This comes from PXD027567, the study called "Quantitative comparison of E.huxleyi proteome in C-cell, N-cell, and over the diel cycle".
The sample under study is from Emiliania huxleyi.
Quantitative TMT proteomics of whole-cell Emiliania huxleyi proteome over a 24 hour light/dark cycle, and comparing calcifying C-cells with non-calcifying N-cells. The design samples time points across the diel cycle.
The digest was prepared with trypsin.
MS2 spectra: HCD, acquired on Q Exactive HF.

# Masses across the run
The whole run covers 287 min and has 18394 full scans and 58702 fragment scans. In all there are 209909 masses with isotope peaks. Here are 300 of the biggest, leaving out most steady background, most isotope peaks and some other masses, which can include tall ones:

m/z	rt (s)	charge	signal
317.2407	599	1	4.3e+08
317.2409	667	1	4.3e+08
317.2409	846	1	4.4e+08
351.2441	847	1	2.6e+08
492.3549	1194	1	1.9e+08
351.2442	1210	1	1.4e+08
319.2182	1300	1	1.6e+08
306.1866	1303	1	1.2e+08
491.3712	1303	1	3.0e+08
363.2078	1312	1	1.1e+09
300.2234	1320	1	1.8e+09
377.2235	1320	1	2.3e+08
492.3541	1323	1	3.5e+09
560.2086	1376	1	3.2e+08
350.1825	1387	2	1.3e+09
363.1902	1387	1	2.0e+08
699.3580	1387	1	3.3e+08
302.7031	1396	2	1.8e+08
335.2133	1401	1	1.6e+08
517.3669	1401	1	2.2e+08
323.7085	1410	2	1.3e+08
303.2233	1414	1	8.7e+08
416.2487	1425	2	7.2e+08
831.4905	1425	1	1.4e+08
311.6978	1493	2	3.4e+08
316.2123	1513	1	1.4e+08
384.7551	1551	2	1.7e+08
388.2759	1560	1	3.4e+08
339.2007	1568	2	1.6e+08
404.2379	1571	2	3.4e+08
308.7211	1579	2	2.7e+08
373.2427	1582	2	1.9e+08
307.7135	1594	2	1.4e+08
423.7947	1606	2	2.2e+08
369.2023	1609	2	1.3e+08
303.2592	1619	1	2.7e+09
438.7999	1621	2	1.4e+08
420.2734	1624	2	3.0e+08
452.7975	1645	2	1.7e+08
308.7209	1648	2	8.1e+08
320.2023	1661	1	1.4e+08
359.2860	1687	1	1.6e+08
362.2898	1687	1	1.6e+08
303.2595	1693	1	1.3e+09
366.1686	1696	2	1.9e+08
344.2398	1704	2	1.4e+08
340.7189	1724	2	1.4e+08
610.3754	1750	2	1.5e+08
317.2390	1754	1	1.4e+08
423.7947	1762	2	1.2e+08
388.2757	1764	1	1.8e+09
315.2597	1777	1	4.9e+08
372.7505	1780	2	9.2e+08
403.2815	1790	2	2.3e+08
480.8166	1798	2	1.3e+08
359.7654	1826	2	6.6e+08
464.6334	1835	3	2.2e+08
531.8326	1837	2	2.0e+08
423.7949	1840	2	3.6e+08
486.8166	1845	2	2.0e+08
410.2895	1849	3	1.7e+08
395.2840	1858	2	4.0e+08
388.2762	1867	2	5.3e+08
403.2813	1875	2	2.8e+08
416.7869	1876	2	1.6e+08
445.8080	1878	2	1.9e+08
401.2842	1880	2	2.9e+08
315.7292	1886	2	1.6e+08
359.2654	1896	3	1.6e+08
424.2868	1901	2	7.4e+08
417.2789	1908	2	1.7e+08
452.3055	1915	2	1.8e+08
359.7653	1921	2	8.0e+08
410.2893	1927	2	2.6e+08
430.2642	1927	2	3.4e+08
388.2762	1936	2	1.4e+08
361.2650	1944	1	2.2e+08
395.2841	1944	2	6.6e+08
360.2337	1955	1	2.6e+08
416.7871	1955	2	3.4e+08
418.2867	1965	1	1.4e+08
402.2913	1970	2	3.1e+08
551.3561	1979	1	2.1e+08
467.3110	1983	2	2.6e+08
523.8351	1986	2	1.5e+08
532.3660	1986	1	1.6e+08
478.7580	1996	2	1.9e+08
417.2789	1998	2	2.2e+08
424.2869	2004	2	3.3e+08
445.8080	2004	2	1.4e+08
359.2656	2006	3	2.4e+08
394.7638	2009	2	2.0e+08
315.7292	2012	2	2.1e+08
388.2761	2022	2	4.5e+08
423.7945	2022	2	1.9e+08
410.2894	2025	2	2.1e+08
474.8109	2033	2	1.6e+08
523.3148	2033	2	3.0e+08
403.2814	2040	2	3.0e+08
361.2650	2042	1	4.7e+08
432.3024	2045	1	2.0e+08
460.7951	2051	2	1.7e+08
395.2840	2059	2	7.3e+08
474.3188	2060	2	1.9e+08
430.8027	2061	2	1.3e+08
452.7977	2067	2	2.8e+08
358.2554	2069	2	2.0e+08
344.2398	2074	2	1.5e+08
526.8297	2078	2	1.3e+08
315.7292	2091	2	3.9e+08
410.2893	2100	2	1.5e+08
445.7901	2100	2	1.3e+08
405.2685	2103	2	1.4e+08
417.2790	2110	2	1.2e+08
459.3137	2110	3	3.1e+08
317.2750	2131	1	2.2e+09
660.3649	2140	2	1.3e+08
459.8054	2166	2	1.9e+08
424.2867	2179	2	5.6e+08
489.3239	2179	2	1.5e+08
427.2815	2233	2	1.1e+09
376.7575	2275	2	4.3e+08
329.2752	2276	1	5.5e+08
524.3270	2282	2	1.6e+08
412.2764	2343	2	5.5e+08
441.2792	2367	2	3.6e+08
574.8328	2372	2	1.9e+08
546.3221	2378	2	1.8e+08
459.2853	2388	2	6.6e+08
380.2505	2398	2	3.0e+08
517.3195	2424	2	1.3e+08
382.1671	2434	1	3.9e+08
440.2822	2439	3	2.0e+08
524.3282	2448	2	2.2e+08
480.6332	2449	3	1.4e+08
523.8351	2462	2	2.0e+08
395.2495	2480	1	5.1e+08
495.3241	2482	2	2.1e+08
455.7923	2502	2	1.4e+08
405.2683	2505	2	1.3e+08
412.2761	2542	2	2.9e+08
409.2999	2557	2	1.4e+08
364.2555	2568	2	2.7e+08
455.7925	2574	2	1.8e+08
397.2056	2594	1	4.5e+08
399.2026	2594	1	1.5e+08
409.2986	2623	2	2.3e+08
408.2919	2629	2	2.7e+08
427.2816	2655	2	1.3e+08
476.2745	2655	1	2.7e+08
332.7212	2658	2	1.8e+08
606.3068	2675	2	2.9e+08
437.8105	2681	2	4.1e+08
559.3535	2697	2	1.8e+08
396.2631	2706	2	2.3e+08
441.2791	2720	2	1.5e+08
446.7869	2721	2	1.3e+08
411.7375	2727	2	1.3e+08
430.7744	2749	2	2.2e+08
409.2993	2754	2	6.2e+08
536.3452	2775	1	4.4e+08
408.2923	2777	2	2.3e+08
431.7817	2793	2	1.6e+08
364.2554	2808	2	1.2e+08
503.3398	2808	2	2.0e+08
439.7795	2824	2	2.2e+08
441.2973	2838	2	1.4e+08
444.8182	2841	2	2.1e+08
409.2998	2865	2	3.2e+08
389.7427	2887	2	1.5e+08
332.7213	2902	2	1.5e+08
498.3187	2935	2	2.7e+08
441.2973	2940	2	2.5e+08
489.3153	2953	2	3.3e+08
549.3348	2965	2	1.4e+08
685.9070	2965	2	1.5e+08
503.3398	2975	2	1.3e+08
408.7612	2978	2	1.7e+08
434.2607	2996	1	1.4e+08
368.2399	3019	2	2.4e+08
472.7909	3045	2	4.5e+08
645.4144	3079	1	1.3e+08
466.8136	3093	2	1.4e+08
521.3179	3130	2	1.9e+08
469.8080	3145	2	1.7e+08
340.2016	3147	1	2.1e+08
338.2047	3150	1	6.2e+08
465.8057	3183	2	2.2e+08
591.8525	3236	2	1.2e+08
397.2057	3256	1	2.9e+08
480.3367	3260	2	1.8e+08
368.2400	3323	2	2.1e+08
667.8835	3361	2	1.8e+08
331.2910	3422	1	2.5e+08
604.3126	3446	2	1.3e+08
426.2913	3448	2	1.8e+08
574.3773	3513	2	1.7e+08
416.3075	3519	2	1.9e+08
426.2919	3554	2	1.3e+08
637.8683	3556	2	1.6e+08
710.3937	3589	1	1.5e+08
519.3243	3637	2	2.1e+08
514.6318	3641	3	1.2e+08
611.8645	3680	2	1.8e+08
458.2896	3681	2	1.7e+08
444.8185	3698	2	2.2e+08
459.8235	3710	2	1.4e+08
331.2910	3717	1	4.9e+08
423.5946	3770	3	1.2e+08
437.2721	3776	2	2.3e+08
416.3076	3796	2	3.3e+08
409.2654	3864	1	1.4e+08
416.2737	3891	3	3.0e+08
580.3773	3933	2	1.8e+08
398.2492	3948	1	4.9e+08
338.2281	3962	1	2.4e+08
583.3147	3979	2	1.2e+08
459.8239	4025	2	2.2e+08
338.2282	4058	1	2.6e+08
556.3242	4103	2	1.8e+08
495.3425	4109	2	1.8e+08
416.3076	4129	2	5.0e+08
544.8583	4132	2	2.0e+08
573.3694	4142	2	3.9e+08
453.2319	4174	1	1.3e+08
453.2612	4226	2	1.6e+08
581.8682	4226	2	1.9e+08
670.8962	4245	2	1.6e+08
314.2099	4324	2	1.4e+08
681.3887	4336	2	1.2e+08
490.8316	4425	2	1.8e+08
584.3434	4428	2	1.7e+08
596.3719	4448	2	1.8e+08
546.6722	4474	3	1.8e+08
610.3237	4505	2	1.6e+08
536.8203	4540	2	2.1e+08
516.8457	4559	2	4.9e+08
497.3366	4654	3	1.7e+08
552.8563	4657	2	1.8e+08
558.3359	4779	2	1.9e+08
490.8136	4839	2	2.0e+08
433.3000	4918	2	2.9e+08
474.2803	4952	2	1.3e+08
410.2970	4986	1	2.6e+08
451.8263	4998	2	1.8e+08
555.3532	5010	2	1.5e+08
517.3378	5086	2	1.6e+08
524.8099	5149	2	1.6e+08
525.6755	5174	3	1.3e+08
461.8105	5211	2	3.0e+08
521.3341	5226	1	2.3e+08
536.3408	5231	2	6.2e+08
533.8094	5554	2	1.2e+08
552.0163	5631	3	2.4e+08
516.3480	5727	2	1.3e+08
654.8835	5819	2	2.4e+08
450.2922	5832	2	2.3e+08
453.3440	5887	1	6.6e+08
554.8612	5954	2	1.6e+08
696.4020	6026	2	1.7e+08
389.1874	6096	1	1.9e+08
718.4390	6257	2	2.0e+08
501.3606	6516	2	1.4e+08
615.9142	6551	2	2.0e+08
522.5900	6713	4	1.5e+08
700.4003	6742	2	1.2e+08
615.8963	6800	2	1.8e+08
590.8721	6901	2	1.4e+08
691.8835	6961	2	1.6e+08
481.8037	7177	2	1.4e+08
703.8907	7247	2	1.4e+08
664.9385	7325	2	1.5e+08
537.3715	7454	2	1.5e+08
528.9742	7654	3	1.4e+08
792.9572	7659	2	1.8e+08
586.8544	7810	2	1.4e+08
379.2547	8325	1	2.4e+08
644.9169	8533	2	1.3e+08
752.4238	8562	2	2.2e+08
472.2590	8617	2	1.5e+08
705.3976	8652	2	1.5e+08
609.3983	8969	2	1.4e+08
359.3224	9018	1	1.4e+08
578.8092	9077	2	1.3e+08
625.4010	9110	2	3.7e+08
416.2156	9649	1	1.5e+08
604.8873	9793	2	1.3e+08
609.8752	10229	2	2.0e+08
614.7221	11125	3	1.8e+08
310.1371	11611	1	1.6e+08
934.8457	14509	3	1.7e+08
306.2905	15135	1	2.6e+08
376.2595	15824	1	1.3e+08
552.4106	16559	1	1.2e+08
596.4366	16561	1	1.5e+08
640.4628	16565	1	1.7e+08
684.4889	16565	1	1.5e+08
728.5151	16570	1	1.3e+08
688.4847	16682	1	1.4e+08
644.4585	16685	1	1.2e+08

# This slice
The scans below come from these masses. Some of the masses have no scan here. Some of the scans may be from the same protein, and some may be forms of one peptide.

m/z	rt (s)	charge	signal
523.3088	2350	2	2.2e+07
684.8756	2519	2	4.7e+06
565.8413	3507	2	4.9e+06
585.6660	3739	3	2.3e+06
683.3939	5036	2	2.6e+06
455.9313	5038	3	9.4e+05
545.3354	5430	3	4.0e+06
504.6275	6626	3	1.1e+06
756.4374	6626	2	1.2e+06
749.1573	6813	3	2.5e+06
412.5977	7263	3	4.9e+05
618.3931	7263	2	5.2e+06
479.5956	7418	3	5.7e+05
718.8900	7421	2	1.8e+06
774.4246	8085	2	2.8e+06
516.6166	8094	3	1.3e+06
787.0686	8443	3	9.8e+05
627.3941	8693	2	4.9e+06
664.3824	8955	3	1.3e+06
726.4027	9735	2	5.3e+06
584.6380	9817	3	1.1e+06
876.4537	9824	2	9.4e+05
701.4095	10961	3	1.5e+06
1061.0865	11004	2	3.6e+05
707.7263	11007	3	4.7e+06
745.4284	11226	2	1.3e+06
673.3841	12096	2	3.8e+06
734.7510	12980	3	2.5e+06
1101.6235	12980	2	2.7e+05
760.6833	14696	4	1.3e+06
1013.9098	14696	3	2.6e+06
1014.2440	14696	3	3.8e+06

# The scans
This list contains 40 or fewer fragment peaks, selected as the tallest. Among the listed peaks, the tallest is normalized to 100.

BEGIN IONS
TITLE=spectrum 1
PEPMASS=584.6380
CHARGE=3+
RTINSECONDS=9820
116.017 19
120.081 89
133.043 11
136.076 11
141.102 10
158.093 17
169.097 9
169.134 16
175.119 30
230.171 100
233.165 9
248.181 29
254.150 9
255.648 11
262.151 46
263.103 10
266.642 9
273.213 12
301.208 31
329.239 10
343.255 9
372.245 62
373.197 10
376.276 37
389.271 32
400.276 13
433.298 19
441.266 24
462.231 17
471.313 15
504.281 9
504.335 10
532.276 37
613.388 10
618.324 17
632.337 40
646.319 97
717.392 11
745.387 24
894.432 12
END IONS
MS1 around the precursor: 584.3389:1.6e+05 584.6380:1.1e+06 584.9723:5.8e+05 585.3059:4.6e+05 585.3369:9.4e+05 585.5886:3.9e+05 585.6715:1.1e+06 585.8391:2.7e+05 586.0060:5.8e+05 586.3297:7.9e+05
Peak labels: 175.119 y1 +R; 262.151 y2 +S; 462.231 y4 +AE; 632.337 y6 +GL; 894.432 y8 +FD; 301.208 b1 +(+229.16)-A; 372.245 b2 +A; 532.276 b3 +C(+57.02); 646.319 b4 +N; 745.387 b5 +V; 158.093 y1-NH3; 273.213 a1; 504.281 a3; 618.324 a4; 717.392 a5; 263.103 internal-FD; 120.081 immonium F; 133.043 immonium C(cam); 230.171 whole tag
ID: (+229.16)-AAC(+57.02)NVLFDGLAESR [firm, 99%]
Protein: Uncharacterized protein (EHUX00137_LOCUS42313, A0A7S3X3X5)

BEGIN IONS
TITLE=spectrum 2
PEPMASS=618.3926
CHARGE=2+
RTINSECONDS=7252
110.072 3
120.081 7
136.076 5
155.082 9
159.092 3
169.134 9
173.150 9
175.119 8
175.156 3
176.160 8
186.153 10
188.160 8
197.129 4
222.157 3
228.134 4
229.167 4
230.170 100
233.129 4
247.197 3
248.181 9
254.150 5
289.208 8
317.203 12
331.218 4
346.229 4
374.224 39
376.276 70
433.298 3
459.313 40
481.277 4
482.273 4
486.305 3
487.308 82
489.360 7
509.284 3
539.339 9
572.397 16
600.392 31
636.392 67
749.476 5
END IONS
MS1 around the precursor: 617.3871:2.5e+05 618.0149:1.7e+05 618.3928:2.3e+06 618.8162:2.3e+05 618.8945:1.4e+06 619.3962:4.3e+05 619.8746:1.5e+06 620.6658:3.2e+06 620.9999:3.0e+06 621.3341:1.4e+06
Peak labels: 376.276 y1 +K(+229.16); 539.339 y2 +Y; 636.392 y3 +P; 749.476 y4 +I; 317.203 b1 +(+229.16)-S; 374.224 b2 +G; 487.308 b3 +L; 600.392 b4 +I; 289.208 a1; 346.229 a2; 459.313 a3; 572.397 a4; 136.076 immonium Y; 230.170 whole tag
ID: (+229.16)-SGLIPYK(+229.16) [good, 95%]
Protein: Uncharacterized protein (EHUX00137_LOCUS42313, A0A7S3X3X5)

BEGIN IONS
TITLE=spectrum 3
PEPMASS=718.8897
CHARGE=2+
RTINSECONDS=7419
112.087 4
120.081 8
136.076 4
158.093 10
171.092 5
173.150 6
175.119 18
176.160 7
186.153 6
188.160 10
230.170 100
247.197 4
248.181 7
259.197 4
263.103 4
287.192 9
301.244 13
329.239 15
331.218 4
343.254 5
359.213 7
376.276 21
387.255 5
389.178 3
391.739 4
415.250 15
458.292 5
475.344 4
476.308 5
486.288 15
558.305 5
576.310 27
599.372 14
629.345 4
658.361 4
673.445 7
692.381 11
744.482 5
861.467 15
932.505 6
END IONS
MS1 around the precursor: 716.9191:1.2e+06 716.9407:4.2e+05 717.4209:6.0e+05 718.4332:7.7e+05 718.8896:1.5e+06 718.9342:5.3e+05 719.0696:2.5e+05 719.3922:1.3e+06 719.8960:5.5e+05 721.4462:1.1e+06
Peak labels: 175.119 y1 +R; 576.310 y6; 287.192 b1 +(+229.16)-G; 415.250 b2 +Q; 486.288 b3 +A; 599.372 b4 +L; 861.467 b6 +FD; 932.505 b7 +A; 158.093 y1-NH3; 389.178 y4-NH3; 558.305 y6-H2O; 259.197 a1; 387.255 a2; 458.292 a3; 112.087 immonium R-NH3; 120.081 immonium F; 230.170 whole tag
ID: (+229.16)-GQALFDAVSGSR [firm, 99%]
Protein: Chalcone isomerase domain-containing protein (EMIHUDRAFT_433374, R1DW94)

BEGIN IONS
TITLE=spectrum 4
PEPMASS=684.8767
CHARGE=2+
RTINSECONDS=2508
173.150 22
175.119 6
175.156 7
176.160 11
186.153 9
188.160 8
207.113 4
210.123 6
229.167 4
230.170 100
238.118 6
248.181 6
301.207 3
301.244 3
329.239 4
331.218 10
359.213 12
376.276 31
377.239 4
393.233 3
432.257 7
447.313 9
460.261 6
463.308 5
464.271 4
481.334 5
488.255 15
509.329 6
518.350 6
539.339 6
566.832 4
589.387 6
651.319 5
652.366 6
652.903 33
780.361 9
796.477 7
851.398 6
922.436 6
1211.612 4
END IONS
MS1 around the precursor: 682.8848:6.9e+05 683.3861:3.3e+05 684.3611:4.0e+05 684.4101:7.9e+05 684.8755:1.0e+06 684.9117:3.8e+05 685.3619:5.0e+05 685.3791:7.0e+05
Peak labels: 376.276 y1 +K(+229.16); 447.313 y2 +A; 518.350 y3 +A; 589.387 y4 +A; 359.213 b1 +(+229.16)-E; 488.255 b2 +E; 651.319 b3 +Y; 780.361 b4 +E; 851.398 b5 +A; 922.436 b6 +A; 331.218 a1; 460.261 a2; 230.170 whole tag
ID: (+229.16)-EEYEAAAK(+229.16) [firm, 99%]
Protein: Uncharacterized protein (EMIHUDRAFT_451200, R1C7W7)

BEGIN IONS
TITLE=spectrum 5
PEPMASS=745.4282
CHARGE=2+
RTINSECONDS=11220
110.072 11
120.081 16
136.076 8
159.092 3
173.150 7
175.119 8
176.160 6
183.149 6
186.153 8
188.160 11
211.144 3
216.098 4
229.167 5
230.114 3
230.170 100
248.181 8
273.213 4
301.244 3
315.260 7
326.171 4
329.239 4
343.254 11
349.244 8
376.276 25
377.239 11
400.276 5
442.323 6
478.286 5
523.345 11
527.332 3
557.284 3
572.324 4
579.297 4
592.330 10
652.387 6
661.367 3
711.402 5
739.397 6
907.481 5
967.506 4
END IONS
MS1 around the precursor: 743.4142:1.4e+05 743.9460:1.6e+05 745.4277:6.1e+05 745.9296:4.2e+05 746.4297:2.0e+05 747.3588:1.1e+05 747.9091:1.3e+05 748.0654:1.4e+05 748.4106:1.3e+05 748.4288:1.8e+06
Peak labels: 376.276 y1 +K(+229.16); 523.345 y2 +F; 652.387 y3 +E; 377.239 b1 +(+229.16)-F; 478.286 b2 +T; 592.330 b3 +N; 739.397 b4 +F; 967.506 b6 +VE; 349.244 a1; 711.402 a4; 120.081 immonium F; 230.170 whole tag
ID: (+229.16)-FTNFVEFK(+229.16) [firm, 99%]
Protein: AP complex subunit sigma (AP2S, A0A0M4JKJ3)

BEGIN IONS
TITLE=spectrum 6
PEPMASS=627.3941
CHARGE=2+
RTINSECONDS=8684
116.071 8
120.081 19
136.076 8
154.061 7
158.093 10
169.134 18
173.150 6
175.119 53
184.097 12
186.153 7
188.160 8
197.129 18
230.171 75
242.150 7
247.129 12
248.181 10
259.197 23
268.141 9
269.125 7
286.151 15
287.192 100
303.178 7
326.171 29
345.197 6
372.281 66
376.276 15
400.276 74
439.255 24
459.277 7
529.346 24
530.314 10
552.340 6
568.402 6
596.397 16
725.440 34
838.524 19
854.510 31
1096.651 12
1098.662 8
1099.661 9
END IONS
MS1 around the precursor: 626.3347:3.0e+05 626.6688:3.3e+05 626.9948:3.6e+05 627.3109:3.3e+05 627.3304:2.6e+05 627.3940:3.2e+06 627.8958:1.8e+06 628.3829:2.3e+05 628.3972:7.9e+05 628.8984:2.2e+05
Peak labels: 175.119 y1 +R; 303.178 y2 +Q; 529.346 y4 +LI; 854.510 y7 +PVE; 287.192 b1 +(+229.16)-G; 400.276 b2 +I; 596.397 b4 +PV; 725.440 b5 +E; 838.524 b6 +L; 158.093 y1-NH3; 286.151 y2-NH3; 259.197 a1; 372.281 a2; 568.402 a4; 169.134 internal-PV-CO; 197.129 internal-PV; 242.150 internal-IQ; 326.171 internal-PVE; 439.255 internal-IPVE; 552.340 internal-PVELI; 230.171 whole tag
ID: (+229.16)-GIPVELIQR [firm, 99%]
Protein: SHOCT domain-containing protein (EMIHUDRAFT_441326, R1FF64)

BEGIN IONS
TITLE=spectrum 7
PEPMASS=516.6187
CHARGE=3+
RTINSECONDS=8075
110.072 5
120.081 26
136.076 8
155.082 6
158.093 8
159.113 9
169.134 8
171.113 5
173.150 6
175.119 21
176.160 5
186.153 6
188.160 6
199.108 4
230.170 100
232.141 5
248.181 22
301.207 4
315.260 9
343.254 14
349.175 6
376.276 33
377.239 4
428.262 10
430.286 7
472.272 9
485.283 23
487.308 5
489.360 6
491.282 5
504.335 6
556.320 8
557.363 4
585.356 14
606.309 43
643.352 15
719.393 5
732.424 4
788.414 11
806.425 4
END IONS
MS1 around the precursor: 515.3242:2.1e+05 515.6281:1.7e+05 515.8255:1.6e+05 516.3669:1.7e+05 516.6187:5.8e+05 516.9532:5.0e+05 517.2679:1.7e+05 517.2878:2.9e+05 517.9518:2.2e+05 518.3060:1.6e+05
Peak labels: 175.119 y1 +R; 232.141 y2 +G; 428.262 y4 +PV; 485.283 y5 +G; 556.320 y6 +A; 643.352 y7 +S; 377.239 b1 +(+229.16)-F; 491.282 b3 +GG; 606.309 b4 +D; 719.393 b5 +L; 806.425 b6 +S; 158.093 y1-NH3; 788.414 b6-H2O; 120.081 immonium F; 230.170 whole tag
ID: (+229.16)-FGGDLSVSAGPVGR [firm, 99%]
Protein: SHOCT domain-containing protein (EMIHUDRAFT_441326, R1FF64)

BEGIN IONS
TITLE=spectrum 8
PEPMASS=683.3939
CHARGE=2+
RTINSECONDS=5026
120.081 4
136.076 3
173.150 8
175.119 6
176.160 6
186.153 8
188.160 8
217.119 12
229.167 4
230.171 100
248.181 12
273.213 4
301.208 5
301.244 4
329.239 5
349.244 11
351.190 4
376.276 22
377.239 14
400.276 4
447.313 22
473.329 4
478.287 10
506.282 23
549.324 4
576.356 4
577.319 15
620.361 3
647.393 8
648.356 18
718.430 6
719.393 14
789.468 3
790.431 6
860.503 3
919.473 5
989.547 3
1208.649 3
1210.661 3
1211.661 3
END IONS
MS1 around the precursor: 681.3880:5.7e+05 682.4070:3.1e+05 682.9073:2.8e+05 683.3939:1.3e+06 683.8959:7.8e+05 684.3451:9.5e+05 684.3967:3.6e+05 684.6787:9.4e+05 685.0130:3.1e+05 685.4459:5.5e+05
Peak labels: 376.276 y1 +K(+229.16); 447.313 y2 +A; 576.356 y3 +E; 647.393 y4 +A; 718.430 y5 +A; 789.468 y6 +A; 860.503 y7 +A; 989.547 y8 +E; 377.239 b1 +(+229.16)-F; 506.282 b2 +E; 577.319 b3 +A; 648.356 b4 +A; 719.393 b5 +A; 790.431 b6 +A; 919.473 b7 +E; 349.244 a1; 478.287 a2; 549.324 a3; 620.361 a4; 120.081 immonium F; 230.171 whole tag
ID: (+229.16)-FEAAAAEAK(+229.16) [firm, 99%]
Protein: Uncharacterized protein (EMIHUDRAFT_451200, R1C7W7)

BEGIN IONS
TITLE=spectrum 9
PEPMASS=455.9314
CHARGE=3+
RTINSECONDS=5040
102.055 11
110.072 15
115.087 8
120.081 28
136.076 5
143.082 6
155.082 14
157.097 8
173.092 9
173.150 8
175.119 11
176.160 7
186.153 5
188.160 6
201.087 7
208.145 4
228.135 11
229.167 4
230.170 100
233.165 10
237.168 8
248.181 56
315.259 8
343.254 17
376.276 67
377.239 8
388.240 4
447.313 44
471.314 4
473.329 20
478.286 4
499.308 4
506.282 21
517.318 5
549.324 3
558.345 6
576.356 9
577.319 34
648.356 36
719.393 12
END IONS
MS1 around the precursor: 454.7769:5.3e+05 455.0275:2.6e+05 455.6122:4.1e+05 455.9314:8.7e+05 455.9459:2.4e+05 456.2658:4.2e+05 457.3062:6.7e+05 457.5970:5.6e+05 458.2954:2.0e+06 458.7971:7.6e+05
The same neutral mass as scan 8, at another charge and at about the same time. The peaks in common include scan 8's b1, b2, b3, b4, b5, y1, y2 and y3.
Peak labels: 376.276 y1 +K(+229.16); 447.313 y2 +A; 576.356 y3 +E; 377.239 b1 +(+229.16)-F; 506.282 b2 +E; 577.319 b3 +A; 648.356 b4 +A; 719.393 b5 +A; 558.345 y3-H2O; 478.286 a2; 549.324 a3; 115.087 internal-AA-CO; 143.082 internal-AA; 173.092 internal-EA-CO; 201.087 internal-EA; 102.055 immonium E; 120.081 immonium F; 230.170 whole tag
ID: (+229.16)-FEAAAAEAK(+229.16) [firm, 99%]
Protein: Uncharacterized protein (EMIHUDRAFT_451200, R1C7W7)

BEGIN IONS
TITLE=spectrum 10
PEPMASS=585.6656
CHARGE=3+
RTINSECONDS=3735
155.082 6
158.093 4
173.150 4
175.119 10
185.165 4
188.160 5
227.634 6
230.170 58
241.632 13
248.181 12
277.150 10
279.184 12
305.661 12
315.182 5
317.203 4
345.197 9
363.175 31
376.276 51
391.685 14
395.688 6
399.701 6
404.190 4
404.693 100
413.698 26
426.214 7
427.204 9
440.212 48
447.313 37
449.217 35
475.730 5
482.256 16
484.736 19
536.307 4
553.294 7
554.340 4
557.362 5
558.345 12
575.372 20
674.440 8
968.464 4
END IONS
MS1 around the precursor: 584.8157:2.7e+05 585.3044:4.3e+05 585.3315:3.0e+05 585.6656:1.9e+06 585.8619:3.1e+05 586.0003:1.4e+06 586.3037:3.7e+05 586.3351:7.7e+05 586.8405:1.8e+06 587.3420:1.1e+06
Peak labels: 376.276 y1 +K(+229.16); 447.313 y2 +A; 575.372 y3 +Q; 674.440 y4 +V; 345.197 b1 +(+229.16)-D; 482.256 b2 +H; 241.632 b2^2; 553.294 b3 +A; 277.150 b3^2; 305.661 b4^2 +G; 363.175 b5^2 +D; 413.698 b6^2 +T; 449.217 b7^2 +A; 968.464 b8 +A; 484.736 b8^2; 557.362 y3-H2O; 558.345 y3-NH3; 404.693 b6-H2O^2; 440.212 b7-H2O^2; 475.730 b8-H2O^2; 317.203 a1; 230.170 whole tag
ID: (+229.16)-DHAGDTAALVQAK(+229.16) [firm, 99%]
Protein: Uncharacterized protein (EMIHUDRAFT_451200, R1C7W7)

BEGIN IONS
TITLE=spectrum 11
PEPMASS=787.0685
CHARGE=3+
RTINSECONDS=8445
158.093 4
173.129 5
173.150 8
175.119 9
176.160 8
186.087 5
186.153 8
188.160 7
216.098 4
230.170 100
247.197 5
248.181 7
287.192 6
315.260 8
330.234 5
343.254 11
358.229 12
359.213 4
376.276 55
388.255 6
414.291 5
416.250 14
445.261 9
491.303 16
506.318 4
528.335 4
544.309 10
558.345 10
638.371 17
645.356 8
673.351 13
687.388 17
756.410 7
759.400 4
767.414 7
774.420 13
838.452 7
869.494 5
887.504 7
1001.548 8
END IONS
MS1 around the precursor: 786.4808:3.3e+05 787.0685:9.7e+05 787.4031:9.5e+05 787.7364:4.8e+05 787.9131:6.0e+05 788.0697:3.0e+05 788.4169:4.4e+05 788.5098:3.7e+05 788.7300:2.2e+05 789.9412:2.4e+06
Peak labels: 376.276 y1 +K(+229.16); 491.303 y2 +D; 638.371 y3 +F; 767.414 y4 +E; 838.452 y5 +A; 358.229 b1 +(+229.16)-Q; 445.261 b2 +S; 558.345 b3 +L; 687.388 b4 +E; 774.420 b5 +S; 887.504 b6 +L; 1001.548 b7 +N; 756.410 b5-H2O; 869.494 b6-H2O; 330.234 a1; 158.093 internal-NA-CO; 186.087 internal-NA; 216.098 internal-TN; 230.170 whole tag
ID: (+229.16)-QSLESLNSM(+15.99)TNAAEFDK(+229.16) [firm, 99%]
Protein: SHOCT domain-containing protein (EMIHUDRAFT_441326, R1FF64)

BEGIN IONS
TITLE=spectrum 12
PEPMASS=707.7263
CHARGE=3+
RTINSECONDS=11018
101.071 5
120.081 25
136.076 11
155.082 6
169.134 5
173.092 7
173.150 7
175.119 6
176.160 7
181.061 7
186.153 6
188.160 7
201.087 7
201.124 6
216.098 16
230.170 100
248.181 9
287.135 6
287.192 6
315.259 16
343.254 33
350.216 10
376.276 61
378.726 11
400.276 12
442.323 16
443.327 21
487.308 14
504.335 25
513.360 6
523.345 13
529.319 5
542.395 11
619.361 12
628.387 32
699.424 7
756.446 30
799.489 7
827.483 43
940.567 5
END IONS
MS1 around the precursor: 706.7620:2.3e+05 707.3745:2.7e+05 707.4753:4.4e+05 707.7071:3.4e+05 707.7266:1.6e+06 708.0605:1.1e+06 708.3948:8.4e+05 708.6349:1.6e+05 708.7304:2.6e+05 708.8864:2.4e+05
Peak labels: 376.276 y1 +K(+229.16); 504.335 y2 +Q; 619.361 y3 +D; 287.192 b1 +(+229.16)-G; 400.276 b2 +L; 513.360 b3 +L; 628.387 b4 +D; 699.424 b5 +A; 756.446 b6 +G; 827.483 b7 +A; 940.567 b8 +I; 487.308 y2-NH3; 799.489 a7; 173.092 internal-AE-CO; 201.087 internal-AE; 201.124 internal-IS; 216.098 internal-SQ; 287.135 internal-SQA; 101.071 immonium Q; 120.081 immonium F; 230.170 whole tag
ID: (+229.16)-GLLDAGAISQAEFDQK(+229.16) [firm, 99%]
Protein: SHOCT domain-containing protein (EMIHUDRAFT_441326, R1FF64)

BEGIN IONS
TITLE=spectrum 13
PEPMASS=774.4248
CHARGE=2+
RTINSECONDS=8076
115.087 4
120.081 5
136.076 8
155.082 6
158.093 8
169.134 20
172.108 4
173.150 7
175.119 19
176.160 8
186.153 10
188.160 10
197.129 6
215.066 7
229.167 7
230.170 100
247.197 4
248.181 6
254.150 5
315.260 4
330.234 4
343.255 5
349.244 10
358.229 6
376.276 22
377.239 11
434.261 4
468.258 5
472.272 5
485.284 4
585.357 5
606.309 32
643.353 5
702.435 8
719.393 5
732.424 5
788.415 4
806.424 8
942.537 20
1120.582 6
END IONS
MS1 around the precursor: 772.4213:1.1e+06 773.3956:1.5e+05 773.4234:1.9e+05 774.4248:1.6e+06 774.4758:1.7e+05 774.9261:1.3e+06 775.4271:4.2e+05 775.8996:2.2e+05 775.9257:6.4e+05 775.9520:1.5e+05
The same neutral mass as scan 7, at another charge and at about the same time. Shared peaks include scan 7's b1, b4, b5, b6, y1, y5 and y7.
Peak labels: 175.119 y1 +R; 485.284 y5; 643.353 y7 +SA; 942.537 y10 +LSV; 377.239 b1 +(+229.16)-F; 434.261 b2 +G; 606.309 b4 +GD; 719.393 b5 +L; 806.424 b6 +S; 1120.582 b10; 158.093 y1-NH3; 468.258 y5-NH3; 788.415 b6-H2O; 349.244 a1; 254.150 internal-GPV; 120.081 immonium F; 230.170 whole tag
ID: (+229.16)-FGGDLSVSAGPVGR [firm, 99%]
Protein: SHOCT domain-containing protein (EMIHUDRAFT_441326, R1FF64)

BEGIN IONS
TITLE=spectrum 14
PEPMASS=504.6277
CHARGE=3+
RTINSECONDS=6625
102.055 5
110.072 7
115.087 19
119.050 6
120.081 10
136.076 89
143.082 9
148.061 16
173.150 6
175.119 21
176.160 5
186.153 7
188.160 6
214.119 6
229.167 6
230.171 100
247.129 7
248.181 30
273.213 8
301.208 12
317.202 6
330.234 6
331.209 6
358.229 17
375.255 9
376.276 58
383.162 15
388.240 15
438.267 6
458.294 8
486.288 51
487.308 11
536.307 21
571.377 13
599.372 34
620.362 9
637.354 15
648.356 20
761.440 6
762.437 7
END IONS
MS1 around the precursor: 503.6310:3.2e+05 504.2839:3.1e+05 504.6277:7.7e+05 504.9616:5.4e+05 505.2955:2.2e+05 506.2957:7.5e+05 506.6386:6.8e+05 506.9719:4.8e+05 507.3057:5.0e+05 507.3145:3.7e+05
Peak labels: 376.276 y1 +K(+229.16); 536.307 y2 +C(+57.02); 637.354 y3 +T; 358.229 b2 +(+229.16)-GA; 486.288 b3 +Q; 599.372 b4 +L; 762.437 b5 +Y; 330.234 a2; 458.294 a3; 571.377 a4; 136.076 immonium Y; 230.171 whole tag
ID: (+229.16)-GAQLYLTC(+57.02)K(+229.16) [firm, 99%]
Protein: Chalcone isomerase domain-containing protein (EMIHUDRAFT_433374, R1DW94)

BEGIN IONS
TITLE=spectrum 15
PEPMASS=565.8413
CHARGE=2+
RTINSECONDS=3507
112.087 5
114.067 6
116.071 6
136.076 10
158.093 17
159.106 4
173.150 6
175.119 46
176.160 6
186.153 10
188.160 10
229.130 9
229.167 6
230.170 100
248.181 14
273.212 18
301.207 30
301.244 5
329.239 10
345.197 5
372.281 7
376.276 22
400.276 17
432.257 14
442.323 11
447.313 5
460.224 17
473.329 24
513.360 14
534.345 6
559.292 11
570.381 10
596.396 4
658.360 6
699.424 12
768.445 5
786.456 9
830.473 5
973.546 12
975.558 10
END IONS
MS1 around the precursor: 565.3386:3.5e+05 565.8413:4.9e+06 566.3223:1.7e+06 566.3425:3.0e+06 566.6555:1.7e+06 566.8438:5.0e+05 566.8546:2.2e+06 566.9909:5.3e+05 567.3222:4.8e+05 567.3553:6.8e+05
Peak labels: 175.119 y1 +R; 432.257 y4 +SVA; 830.473 y8; 301.207 b1 +(+229.16)-A; 400.276 b2 +V; 513.360 b3 +L; 570.381 b4 +G; 699.424 b5 +E; 786.456 b6 +S; 158.093 y1-NH3; 229.130 y2-NH3; 768.445 b6-H2O; 273.212 a1; 372.281 a2; 112.087 immonium R-NH3; 230.170 whole tag
ID: (+229.16)-AVLGESVAR [firm, 99%]
Protein: Chalcone isomerase domain-containing protein (EMIHUDRAFT_433374, R1DW94)

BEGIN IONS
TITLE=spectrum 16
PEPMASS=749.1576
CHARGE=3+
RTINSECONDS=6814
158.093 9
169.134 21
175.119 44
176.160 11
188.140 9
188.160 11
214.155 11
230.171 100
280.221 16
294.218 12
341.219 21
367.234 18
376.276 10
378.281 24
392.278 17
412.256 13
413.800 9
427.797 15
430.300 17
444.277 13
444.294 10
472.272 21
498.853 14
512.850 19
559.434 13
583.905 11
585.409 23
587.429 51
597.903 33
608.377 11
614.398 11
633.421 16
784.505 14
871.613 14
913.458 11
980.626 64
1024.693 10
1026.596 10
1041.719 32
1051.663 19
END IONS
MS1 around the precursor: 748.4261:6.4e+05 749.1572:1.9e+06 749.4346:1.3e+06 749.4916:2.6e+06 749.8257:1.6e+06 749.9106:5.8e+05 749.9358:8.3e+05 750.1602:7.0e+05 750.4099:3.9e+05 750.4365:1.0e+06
Peak labels: -
ID: unknown

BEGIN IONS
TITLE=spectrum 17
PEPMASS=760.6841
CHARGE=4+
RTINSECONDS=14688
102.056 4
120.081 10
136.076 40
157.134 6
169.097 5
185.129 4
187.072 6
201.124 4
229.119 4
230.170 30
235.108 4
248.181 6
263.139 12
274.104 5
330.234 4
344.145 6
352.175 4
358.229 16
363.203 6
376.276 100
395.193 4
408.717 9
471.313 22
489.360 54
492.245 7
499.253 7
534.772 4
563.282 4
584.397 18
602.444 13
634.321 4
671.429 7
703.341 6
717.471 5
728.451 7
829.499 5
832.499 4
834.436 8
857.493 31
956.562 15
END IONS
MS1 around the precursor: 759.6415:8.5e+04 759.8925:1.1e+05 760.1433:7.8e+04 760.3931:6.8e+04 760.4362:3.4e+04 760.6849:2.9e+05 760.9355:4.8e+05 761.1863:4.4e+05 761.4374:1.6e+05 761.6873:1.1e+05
Peak labels: 376.276 y1 +K(+229.16); 489.360 y2 +I; 602.444 y3 +L; 717.471 y4 +D; 832.499 y5 +D; 358.229 b1 +(+229.16)-Q; 471.313 b2 +L; 584.397 b3 +I; 671.429 b4 +S; 728.451 b5 +G; 857.493 b6 +E; 956.562 b7 +V; 330.234 a1; 829.499 a6; 157.134 internal-AL-CO; 169.097 internal-PA; 185.129 internal-AL; 187.072 internal-GE; 201.124 internal-IS; 229.119 internal-EV; 235.108 internal-YA; 274.104 internal-SGE; 344.145 internal-LDD; 363.203 internal-PPPA; 395.193 internal-PPAE; 492.245 internal-PPPAE; 563.282 internal-PPPAEA; 102.056 immonium E; 136.076 immonium Y; 230.170 whole tag
ID: (+229.16)-QLISGEVPPPAEAASLYAALDDLIK(+229.16) [firm, 99%]
Protein: SHOCT domain-containing protein (EMIHUDRAFT_441326, R1FF64)

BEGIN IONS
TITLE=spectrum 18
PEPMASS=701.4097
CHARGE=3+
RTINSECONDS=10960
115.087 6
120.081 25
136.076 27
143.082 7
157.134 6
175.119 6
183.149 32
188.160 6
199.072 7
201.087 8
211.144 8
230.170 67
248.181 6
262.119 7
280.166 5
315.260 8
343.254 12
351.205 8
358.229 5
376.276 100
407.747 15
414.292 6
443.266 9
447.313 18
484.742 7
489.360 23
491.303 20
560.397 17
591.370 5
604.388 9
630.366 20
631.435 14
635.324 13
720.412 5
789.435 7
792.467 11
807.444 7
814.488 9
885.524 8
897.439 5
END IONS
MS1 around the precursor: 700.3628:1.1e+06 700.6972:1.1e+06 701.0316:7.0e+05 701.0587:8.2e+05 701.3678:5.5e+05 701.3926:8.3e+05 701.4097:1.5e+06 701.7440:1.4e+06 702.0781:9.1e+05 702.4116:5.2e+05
Peak labels: 376.276 y1 +K(+229.16); 491.303 y2 +D; 604.388 y3 +L; 792.467 y5 +ST; 343.254 b1 +(+229.16)-L; 414.292 b2 +A; 630.366 b4 +SE; 814.488 b6 +AI; 885.524 b7 +A; 315.260 a1; 230.170 whole tag
ID: (+229.16)-LASEAIAAGSPISTLDK(+229.16) [firm, 99%]
Protein: anthranilate phosphoribosyltransferase (EHUX00137_LOCUS30507, A0A7S3WRF8)

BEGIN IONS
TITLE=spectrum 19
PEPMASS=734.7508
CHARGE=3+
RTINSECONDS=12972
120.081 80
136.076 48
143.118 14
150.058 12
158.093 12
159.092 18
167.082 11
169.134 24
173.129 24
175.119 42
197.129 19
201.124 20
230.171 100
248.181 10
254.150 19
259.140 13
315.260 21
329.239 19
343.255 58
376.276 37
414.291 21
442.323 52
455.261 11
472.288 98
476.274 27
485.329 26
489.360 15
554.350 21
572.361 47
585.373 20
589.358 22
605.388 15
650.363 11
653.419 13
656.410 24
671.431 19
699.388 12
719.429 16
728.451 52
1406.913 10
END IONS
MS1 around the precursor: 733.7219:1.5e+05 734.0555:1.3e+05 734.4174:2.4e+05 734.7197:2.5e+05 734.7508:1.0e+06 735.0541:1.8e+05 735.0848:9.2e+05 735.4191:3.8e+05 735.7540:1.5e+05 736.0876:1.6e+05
Peak labels: 175.119 y1 +R; 472.288 y4 +PVT; 585.373 y5 +L; 656.410 y6 +A; 343.255 b1 +(+229.16)-I; 414.291 b2 +A; 485.329 b3 +A; 572.361 b4 +S; 671.431 b5 +V; 728.451 b6 +G; 158.093 y1-NH3; 259.140 y2-NH3; 455.261 y4-NH3; 554.350 b4-H2O; 653.419 b5-H2O; 315.260 a1; 169.134 internal-PV-CO; 173.129 internal-TV-CO; 197.129 internal-PV; 201.124 internal-TV; 120.081 immonium F; 230.171 whole tag
ID: (+229.16)-IAASVGLTVDDFQALPVTR [firm, 99%]
Protein: Uncharacterized protein (EHUX00137_LOCUS42313, A0A7S3X3X5)

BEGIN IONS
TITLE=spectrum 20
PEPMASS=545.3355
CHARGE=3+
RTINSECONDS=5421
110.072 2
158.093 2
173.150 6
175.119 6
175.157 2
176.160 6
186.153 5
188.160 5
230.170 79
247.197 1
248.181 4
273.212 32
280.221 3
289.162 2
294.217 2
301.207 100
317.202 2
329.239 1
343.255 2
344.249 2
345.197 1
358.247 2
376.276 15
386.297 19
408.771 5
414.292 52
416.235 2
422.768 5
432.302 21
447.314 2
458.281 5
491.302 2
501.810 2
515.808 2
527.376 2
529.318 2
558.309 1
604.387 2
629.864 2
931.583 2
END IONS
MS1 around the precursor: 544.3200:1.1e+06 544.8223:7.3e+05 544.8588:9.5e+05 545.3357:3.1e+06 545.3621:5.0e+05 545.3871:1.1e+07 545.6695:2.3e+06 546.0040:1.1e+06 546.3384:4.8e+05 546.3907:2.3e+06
Peak labels: 376.276 y1 +K(+229.16); 491.302 y2 +D; 604.387 y3 +L; 294.217 b1^2 +(+229.16)-K(+229.16); 358.247 b2^2 +Q; 422.768 b3^2 +E; 515.808 b4^2 +W; 629.864 b6^2 +LD; 230.170 whole tag
ID: (+229.16)-K(+229.16)QEWLDK(+229.16) [good, 90%]
Protein: SHOCT domain-containing protein (EMIHUDRAFT_441326, R1FF64)

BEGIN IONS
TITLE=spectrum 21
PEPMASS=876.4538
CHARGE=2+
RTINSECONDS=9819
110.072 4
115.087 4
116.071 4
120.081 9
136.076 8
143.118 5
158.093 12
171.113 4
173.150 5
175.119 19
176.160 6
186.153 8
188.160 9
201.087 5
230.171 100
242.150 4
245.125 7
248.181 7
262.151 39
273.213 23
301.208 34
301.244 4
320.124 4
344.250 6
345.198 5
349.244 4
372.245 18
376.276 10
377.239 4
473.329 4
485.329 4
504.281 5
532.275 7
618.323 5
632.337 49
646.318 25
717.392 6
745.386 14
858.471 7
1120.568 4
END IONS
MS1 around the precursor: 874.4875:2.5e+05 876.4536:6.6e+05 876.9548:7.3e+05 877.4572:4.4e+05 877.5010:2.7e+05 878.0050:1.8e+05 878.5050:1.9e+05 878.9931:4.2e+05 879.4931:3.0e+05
Same neutral mass as scan 1, at another charge and at about the same time. Shared peaks include scan 1's b1, b2, b3, b4, b5, y1, y2 and y6.
Peak labels: 175.119 y1 +R; 262.151 y2 +S; 632.337 y6; 301.208 b1 +(+229.16)-A; 372.245 b2 +A; 532.275 b3 +C(+57.02); 646.318 b4 +N; 745.386 b5 +V; 858.471 b6 +L; 1120.568 b8 +FD; 158.093 y1-NH3; 245.125 y2-NH3; 273.213 a1; 344.250 a2; 504.281 a3; 618.323 a4; 717.392 a5; 143.118 internal-GL-CO; 171.113 internal-GL; 201.087 internal-AE; 242.150 internal-GLA; 320.124 internal-FDG; 120.081 immonium F; 230.171 whole tag
ID: (+229.16)-AAC(+57.02)NVLFDGLAESR [firm, 99%]
Protein: Uncharacterized protein (EHUX00137_LOCUS42313, A0A7S3X3X5)

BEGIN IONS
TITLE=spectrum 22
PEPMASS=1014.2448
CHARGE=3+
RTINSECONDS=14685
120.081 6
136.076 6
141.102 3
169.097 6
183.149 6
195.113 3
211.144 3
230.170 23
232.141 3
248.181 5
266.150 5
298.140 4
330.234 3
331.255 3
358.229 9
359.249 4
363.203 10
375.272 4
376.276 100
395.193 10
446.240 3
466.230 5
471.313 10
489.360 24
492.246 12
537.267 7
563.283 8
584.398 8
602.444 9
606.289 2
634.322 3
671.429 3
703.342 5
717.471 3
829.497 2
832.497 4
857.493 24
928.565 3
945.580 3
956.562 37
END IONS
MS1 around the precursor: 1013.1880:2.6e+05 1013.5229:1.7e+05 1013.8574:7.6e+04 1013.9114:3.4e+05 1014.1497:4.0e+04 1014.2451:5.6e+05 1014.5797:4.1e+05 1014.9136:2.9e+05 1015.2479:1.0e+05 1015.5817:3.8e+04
Peak labels: 376.276 y1 +K(+229.16); 489.360 y2 +I; 602.444 y3 +L; 717.471 y4 +D; 832.497 y5 +D; 945.580 y6 +L; 358.229 b1 +(+229.16)-Q; 471.313 b2 +L; 584.398 b3 +I; 671.429 b4 +S; 857.493 b6 +GE; 956.562 b7 +V; 359.249 y1-NH3; 330.234 a1; 829.497 a6; 928.565 a7; 141.102 internal-PA-CO; 169.097 internal-PA; 195.113 internal-PP; 266.150 internal-PPA; 298.140 internal-PAE; 363.203 internal-PPPA; 395.193 internal-PPAE; 466.230 internal-PPAEA; 492.246 internal-PPPAE; 537.267 internal-PPAEAA; 563.283 internal-PPPAEA; 136.076 immonium Y; 230.170 whole tag
ID: (+229.16)-QLISGEVPPPAEAASLYAALDDLIK(+229.16) as its M+1 isotope [firm, 99%]
Protein: SHOCT domain-containing protein (EMIHUDRAFT_441326, R1FF64)

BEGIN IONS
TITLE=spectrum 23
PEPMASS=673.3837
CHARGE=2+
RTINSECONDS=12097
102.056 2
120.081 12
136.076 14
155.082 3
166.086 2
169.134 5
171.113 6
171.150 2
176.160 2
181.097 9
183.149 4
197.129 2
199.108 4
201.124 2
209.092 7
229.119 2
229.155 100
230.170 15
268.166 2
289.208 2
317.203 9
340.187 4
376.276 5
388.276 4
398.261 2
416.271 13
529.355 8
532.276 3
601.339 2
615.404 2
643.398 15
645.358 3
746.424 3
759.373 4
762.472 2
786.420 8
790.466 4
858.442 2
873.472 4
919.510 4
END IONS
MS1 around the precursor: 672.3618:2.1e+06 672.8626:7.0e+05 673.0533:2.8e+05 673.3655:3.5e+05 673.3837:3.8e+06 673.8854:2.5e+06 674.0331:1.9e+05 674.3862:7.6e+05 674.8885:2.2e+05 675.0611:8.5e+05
Peak labels: -
ID: none found

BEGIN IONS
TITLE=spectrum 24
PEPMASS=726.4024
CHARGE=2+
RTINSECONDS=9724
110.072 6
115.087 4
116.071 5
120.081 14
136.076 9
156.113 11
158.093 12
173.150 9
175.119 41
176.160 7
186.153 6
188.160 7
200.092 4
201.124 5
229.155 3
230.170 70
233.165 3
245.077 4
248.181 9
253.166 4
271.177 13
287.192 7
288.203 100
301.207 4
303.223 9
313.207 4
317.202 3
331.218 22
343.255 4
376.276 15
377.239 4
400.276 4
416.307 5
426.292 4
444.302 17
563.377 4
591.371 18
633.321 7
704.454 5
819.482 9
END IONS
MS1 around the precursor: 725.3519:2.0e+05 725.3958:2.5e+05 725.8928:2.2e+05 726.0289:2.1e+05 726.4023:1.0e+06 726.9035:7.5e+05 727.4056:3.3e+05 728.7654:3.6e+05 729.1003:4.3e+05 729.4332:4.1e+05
Peak labels: 175.119 y1 +R; 288.203 y2 +L; 633.321 y5 +ETD; 331.218 b1 +(+229.16)-T; 444.302 b2 +I; 591.371 b3 +F; 704.454 b4 +I; 819.482 b5 +D; 158.093 y1-NH3; 271.177 y2-NH3; 426.292 b2-H2O; 303.223 a1; 416.307 a2; 563.377 a3; 245.077 internal-DE; 120.081 immonium F; 230.170 whole tag
ID: (+229.16)-TIFIDETDLR [firm, 99%]
Protein: Uncharacterized protein (EHUX00137_LOCUS42313, A0A7S3X3X5)

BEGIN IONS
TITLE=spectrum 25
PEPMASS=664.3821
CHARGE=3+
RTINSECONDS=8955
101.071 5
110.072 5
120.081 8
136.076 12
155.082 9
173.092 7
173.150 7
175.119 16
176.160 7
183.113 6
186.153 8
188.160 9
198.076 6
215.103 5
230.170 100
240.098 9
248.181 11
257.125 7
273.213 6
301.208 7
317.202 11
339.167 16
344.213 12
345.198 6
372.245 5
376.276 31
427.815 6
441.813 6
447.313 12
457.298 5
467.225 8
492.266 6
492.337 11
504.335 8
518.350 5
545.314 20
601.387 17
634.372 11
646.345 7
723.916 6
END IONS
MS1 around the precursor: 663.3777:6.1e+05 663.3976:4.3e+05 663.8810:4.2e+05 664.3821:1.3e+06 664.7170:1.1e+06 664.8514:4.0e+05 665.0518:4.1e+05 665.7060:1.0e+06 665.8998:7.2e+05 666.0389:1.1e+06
Peak labels: -
ID: no confident match

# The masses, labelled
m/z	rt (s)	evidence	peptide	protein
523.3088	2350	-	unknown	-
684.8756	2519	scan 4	(+229.16)-EEYEAAAK(+229.16)	Uncharacterized protein (R1C7W7)
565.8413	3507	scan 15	(+229.16)-AVLGESVAR	Chalcone isomerase domain-containing protein (R1DW94)
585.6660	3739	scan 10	(+229.16)-DHAGDTAALVQAK(+229.16)	Uncharacterized protein (R1C7W7)
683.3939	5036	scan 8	(+229.16)-FEAAAAEAK(+229.16)	Uncharacterized protein (R1C7W7)
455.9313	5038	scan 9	(+229.16)-FEAAAAEAK(+229.16)	Uncharacterized protein (R1C7W7)
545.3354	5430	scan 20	(+229.16)-K(+229.16)QEWLDK(+229.16)	SHOCT domain-containing protein (R1FF64)
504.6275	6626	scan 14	(+229.16)-GAQLYLTC(+57.02)K(+229.16)	Chalcone isomerase domain-containing protein (R1DW94)
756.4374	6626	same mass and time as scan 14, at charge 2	(+229.16)-GAQLYLTC(+57.02)K(+229.16)	Chalcone isomerase domain-containing protein (R1DW94)
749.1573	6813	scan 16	unknown	-
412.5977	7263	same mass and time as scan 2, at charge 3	(+229.16)-SGLIPYK(+229.16)	Uncharacterized protein (A0A7S3X3X5)
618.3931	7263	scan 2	(+229.16)-SGLIPYK(+229.16)	Uncharacterized protein (A0A7S3X3X5)
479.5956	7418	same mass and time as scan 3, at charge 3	(+229.16)-GQALFDAVSGSR	Chalcone isomerase domain-containing protein (R1DW94)
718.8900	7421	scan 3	(+229.16)-GQALFDAVSGSR	Chalcone isomerase domain-containing protein (R1DW94)
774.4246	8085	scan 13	(+229.16)-FGGDLSVSAGPVGR	SHOCT domain-containing protein (R1FF64)
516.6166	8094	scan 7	(+229.16)-FGGDLSVSAGPVGR	SHOCT domain-containing protein (R1FF64)
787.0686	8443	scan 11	(+229.16)-QSLESLNSM(+15.99)TNAAEFDK(+229.16)	SHOCT domain-containing protein (R1FF64)
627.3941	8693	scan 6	(+229.16)-GIPVELIQR	SHOCT domain-containing protein (R1FF64)
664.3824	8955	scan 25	unknown	-
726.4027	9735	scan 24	(+229.16)-TIFIDETDLR	Uncharacterized protein (A0A7S3X3X5)
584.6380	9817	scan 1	(+229.16)-AAC(+57.02)NVLFDGLAESR	Uncharacterized protein (A0A7S3X3X5)
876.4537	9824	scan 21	(+229.16)-AAC(+57.02)NVLFDGLAESR	Uncharacterized protein (A0A7S3X3X5)
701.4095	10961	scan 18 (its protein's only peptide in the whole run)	(+229.16)-LASEAIAAGSPISTLDK(+229.16)	anthranilate phosphoribosyltransferase (A0A7S3WRF8) (rests on one peptide)
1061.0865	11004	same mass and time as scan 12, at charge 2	(+229.16)-GLLDAGAISQAEFDQK(+229.16)	SHOCT domain-containing protein (R1FF64)
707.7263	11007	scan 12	(+229.16)-GLLDAGAISQAEFDQK(+229.16)	SHOCT domain-containing protein (R1FF64)
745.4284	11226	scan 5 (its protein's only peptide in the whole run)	(+229.16)-FTNFVEFK(+229.16)	AP2S (rests on one peptide)
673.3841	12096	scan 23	unknown	-
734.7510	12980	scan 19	(+229.16)-IAASVGLTVDDFQALPVTR	Uncharacterized protein (A0A7S3X3X5)
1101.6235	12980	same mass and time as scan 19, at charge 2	(+229.16)-IAASVGLTVDDFQALPVTR	Uncharacterized protein (A0A7S3X3X5)
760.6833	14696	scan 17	(+229.16)-QLISGEVPPPAEAASLYAALDDLIK(+229.16)	SHOCT domain-containing protein (R1FF64)
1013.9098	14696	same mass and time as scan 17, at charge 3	(+229.16)-QLISGEVPPPAEAASLYAALDDLIK(+229.16)	SHOCT domain-containing protein (R1FF64)
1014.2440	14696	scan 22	(+229.16)-QLISGEVPPPAEAASLYAALDDLIK(+229.16) as its M+1 isotope	SHOCT domain-containing protein (R1FF64)

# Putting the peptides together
- Scans 1, 2, 19, 21 and 24: 4 peptides of Uncharacterized protein (EHUX00137_LOCUS42313, A0A7S3X3X5). These scans cover residues 132-141 and 184-223 of its 300 residues.
- Scans 3, 14 and 15: 3 peptides of Chalcone isomerase domain-containing protein (EMIHUDRAFT_433374, R1DW94). These scans cover residues 36-47 and 90-107 of its 159 residues.
- Scans 4, 8, 9 and 10: 3 peptides of Uncharacterized protein (EMIHUDRAFT_451200, R1C7W7). These scans cover residues 23-43 and 200-208 of its 288 residues.
- Scans 6, 7, 11, 12, 13, 17, 20 and 22: 6 peptides of SHOCT domain-containing protein (EMIHUDRAFT_441326, R1FF64). These scans cover residues 10-35, 115-128, 183-207 and 249-271 of its 272 residues.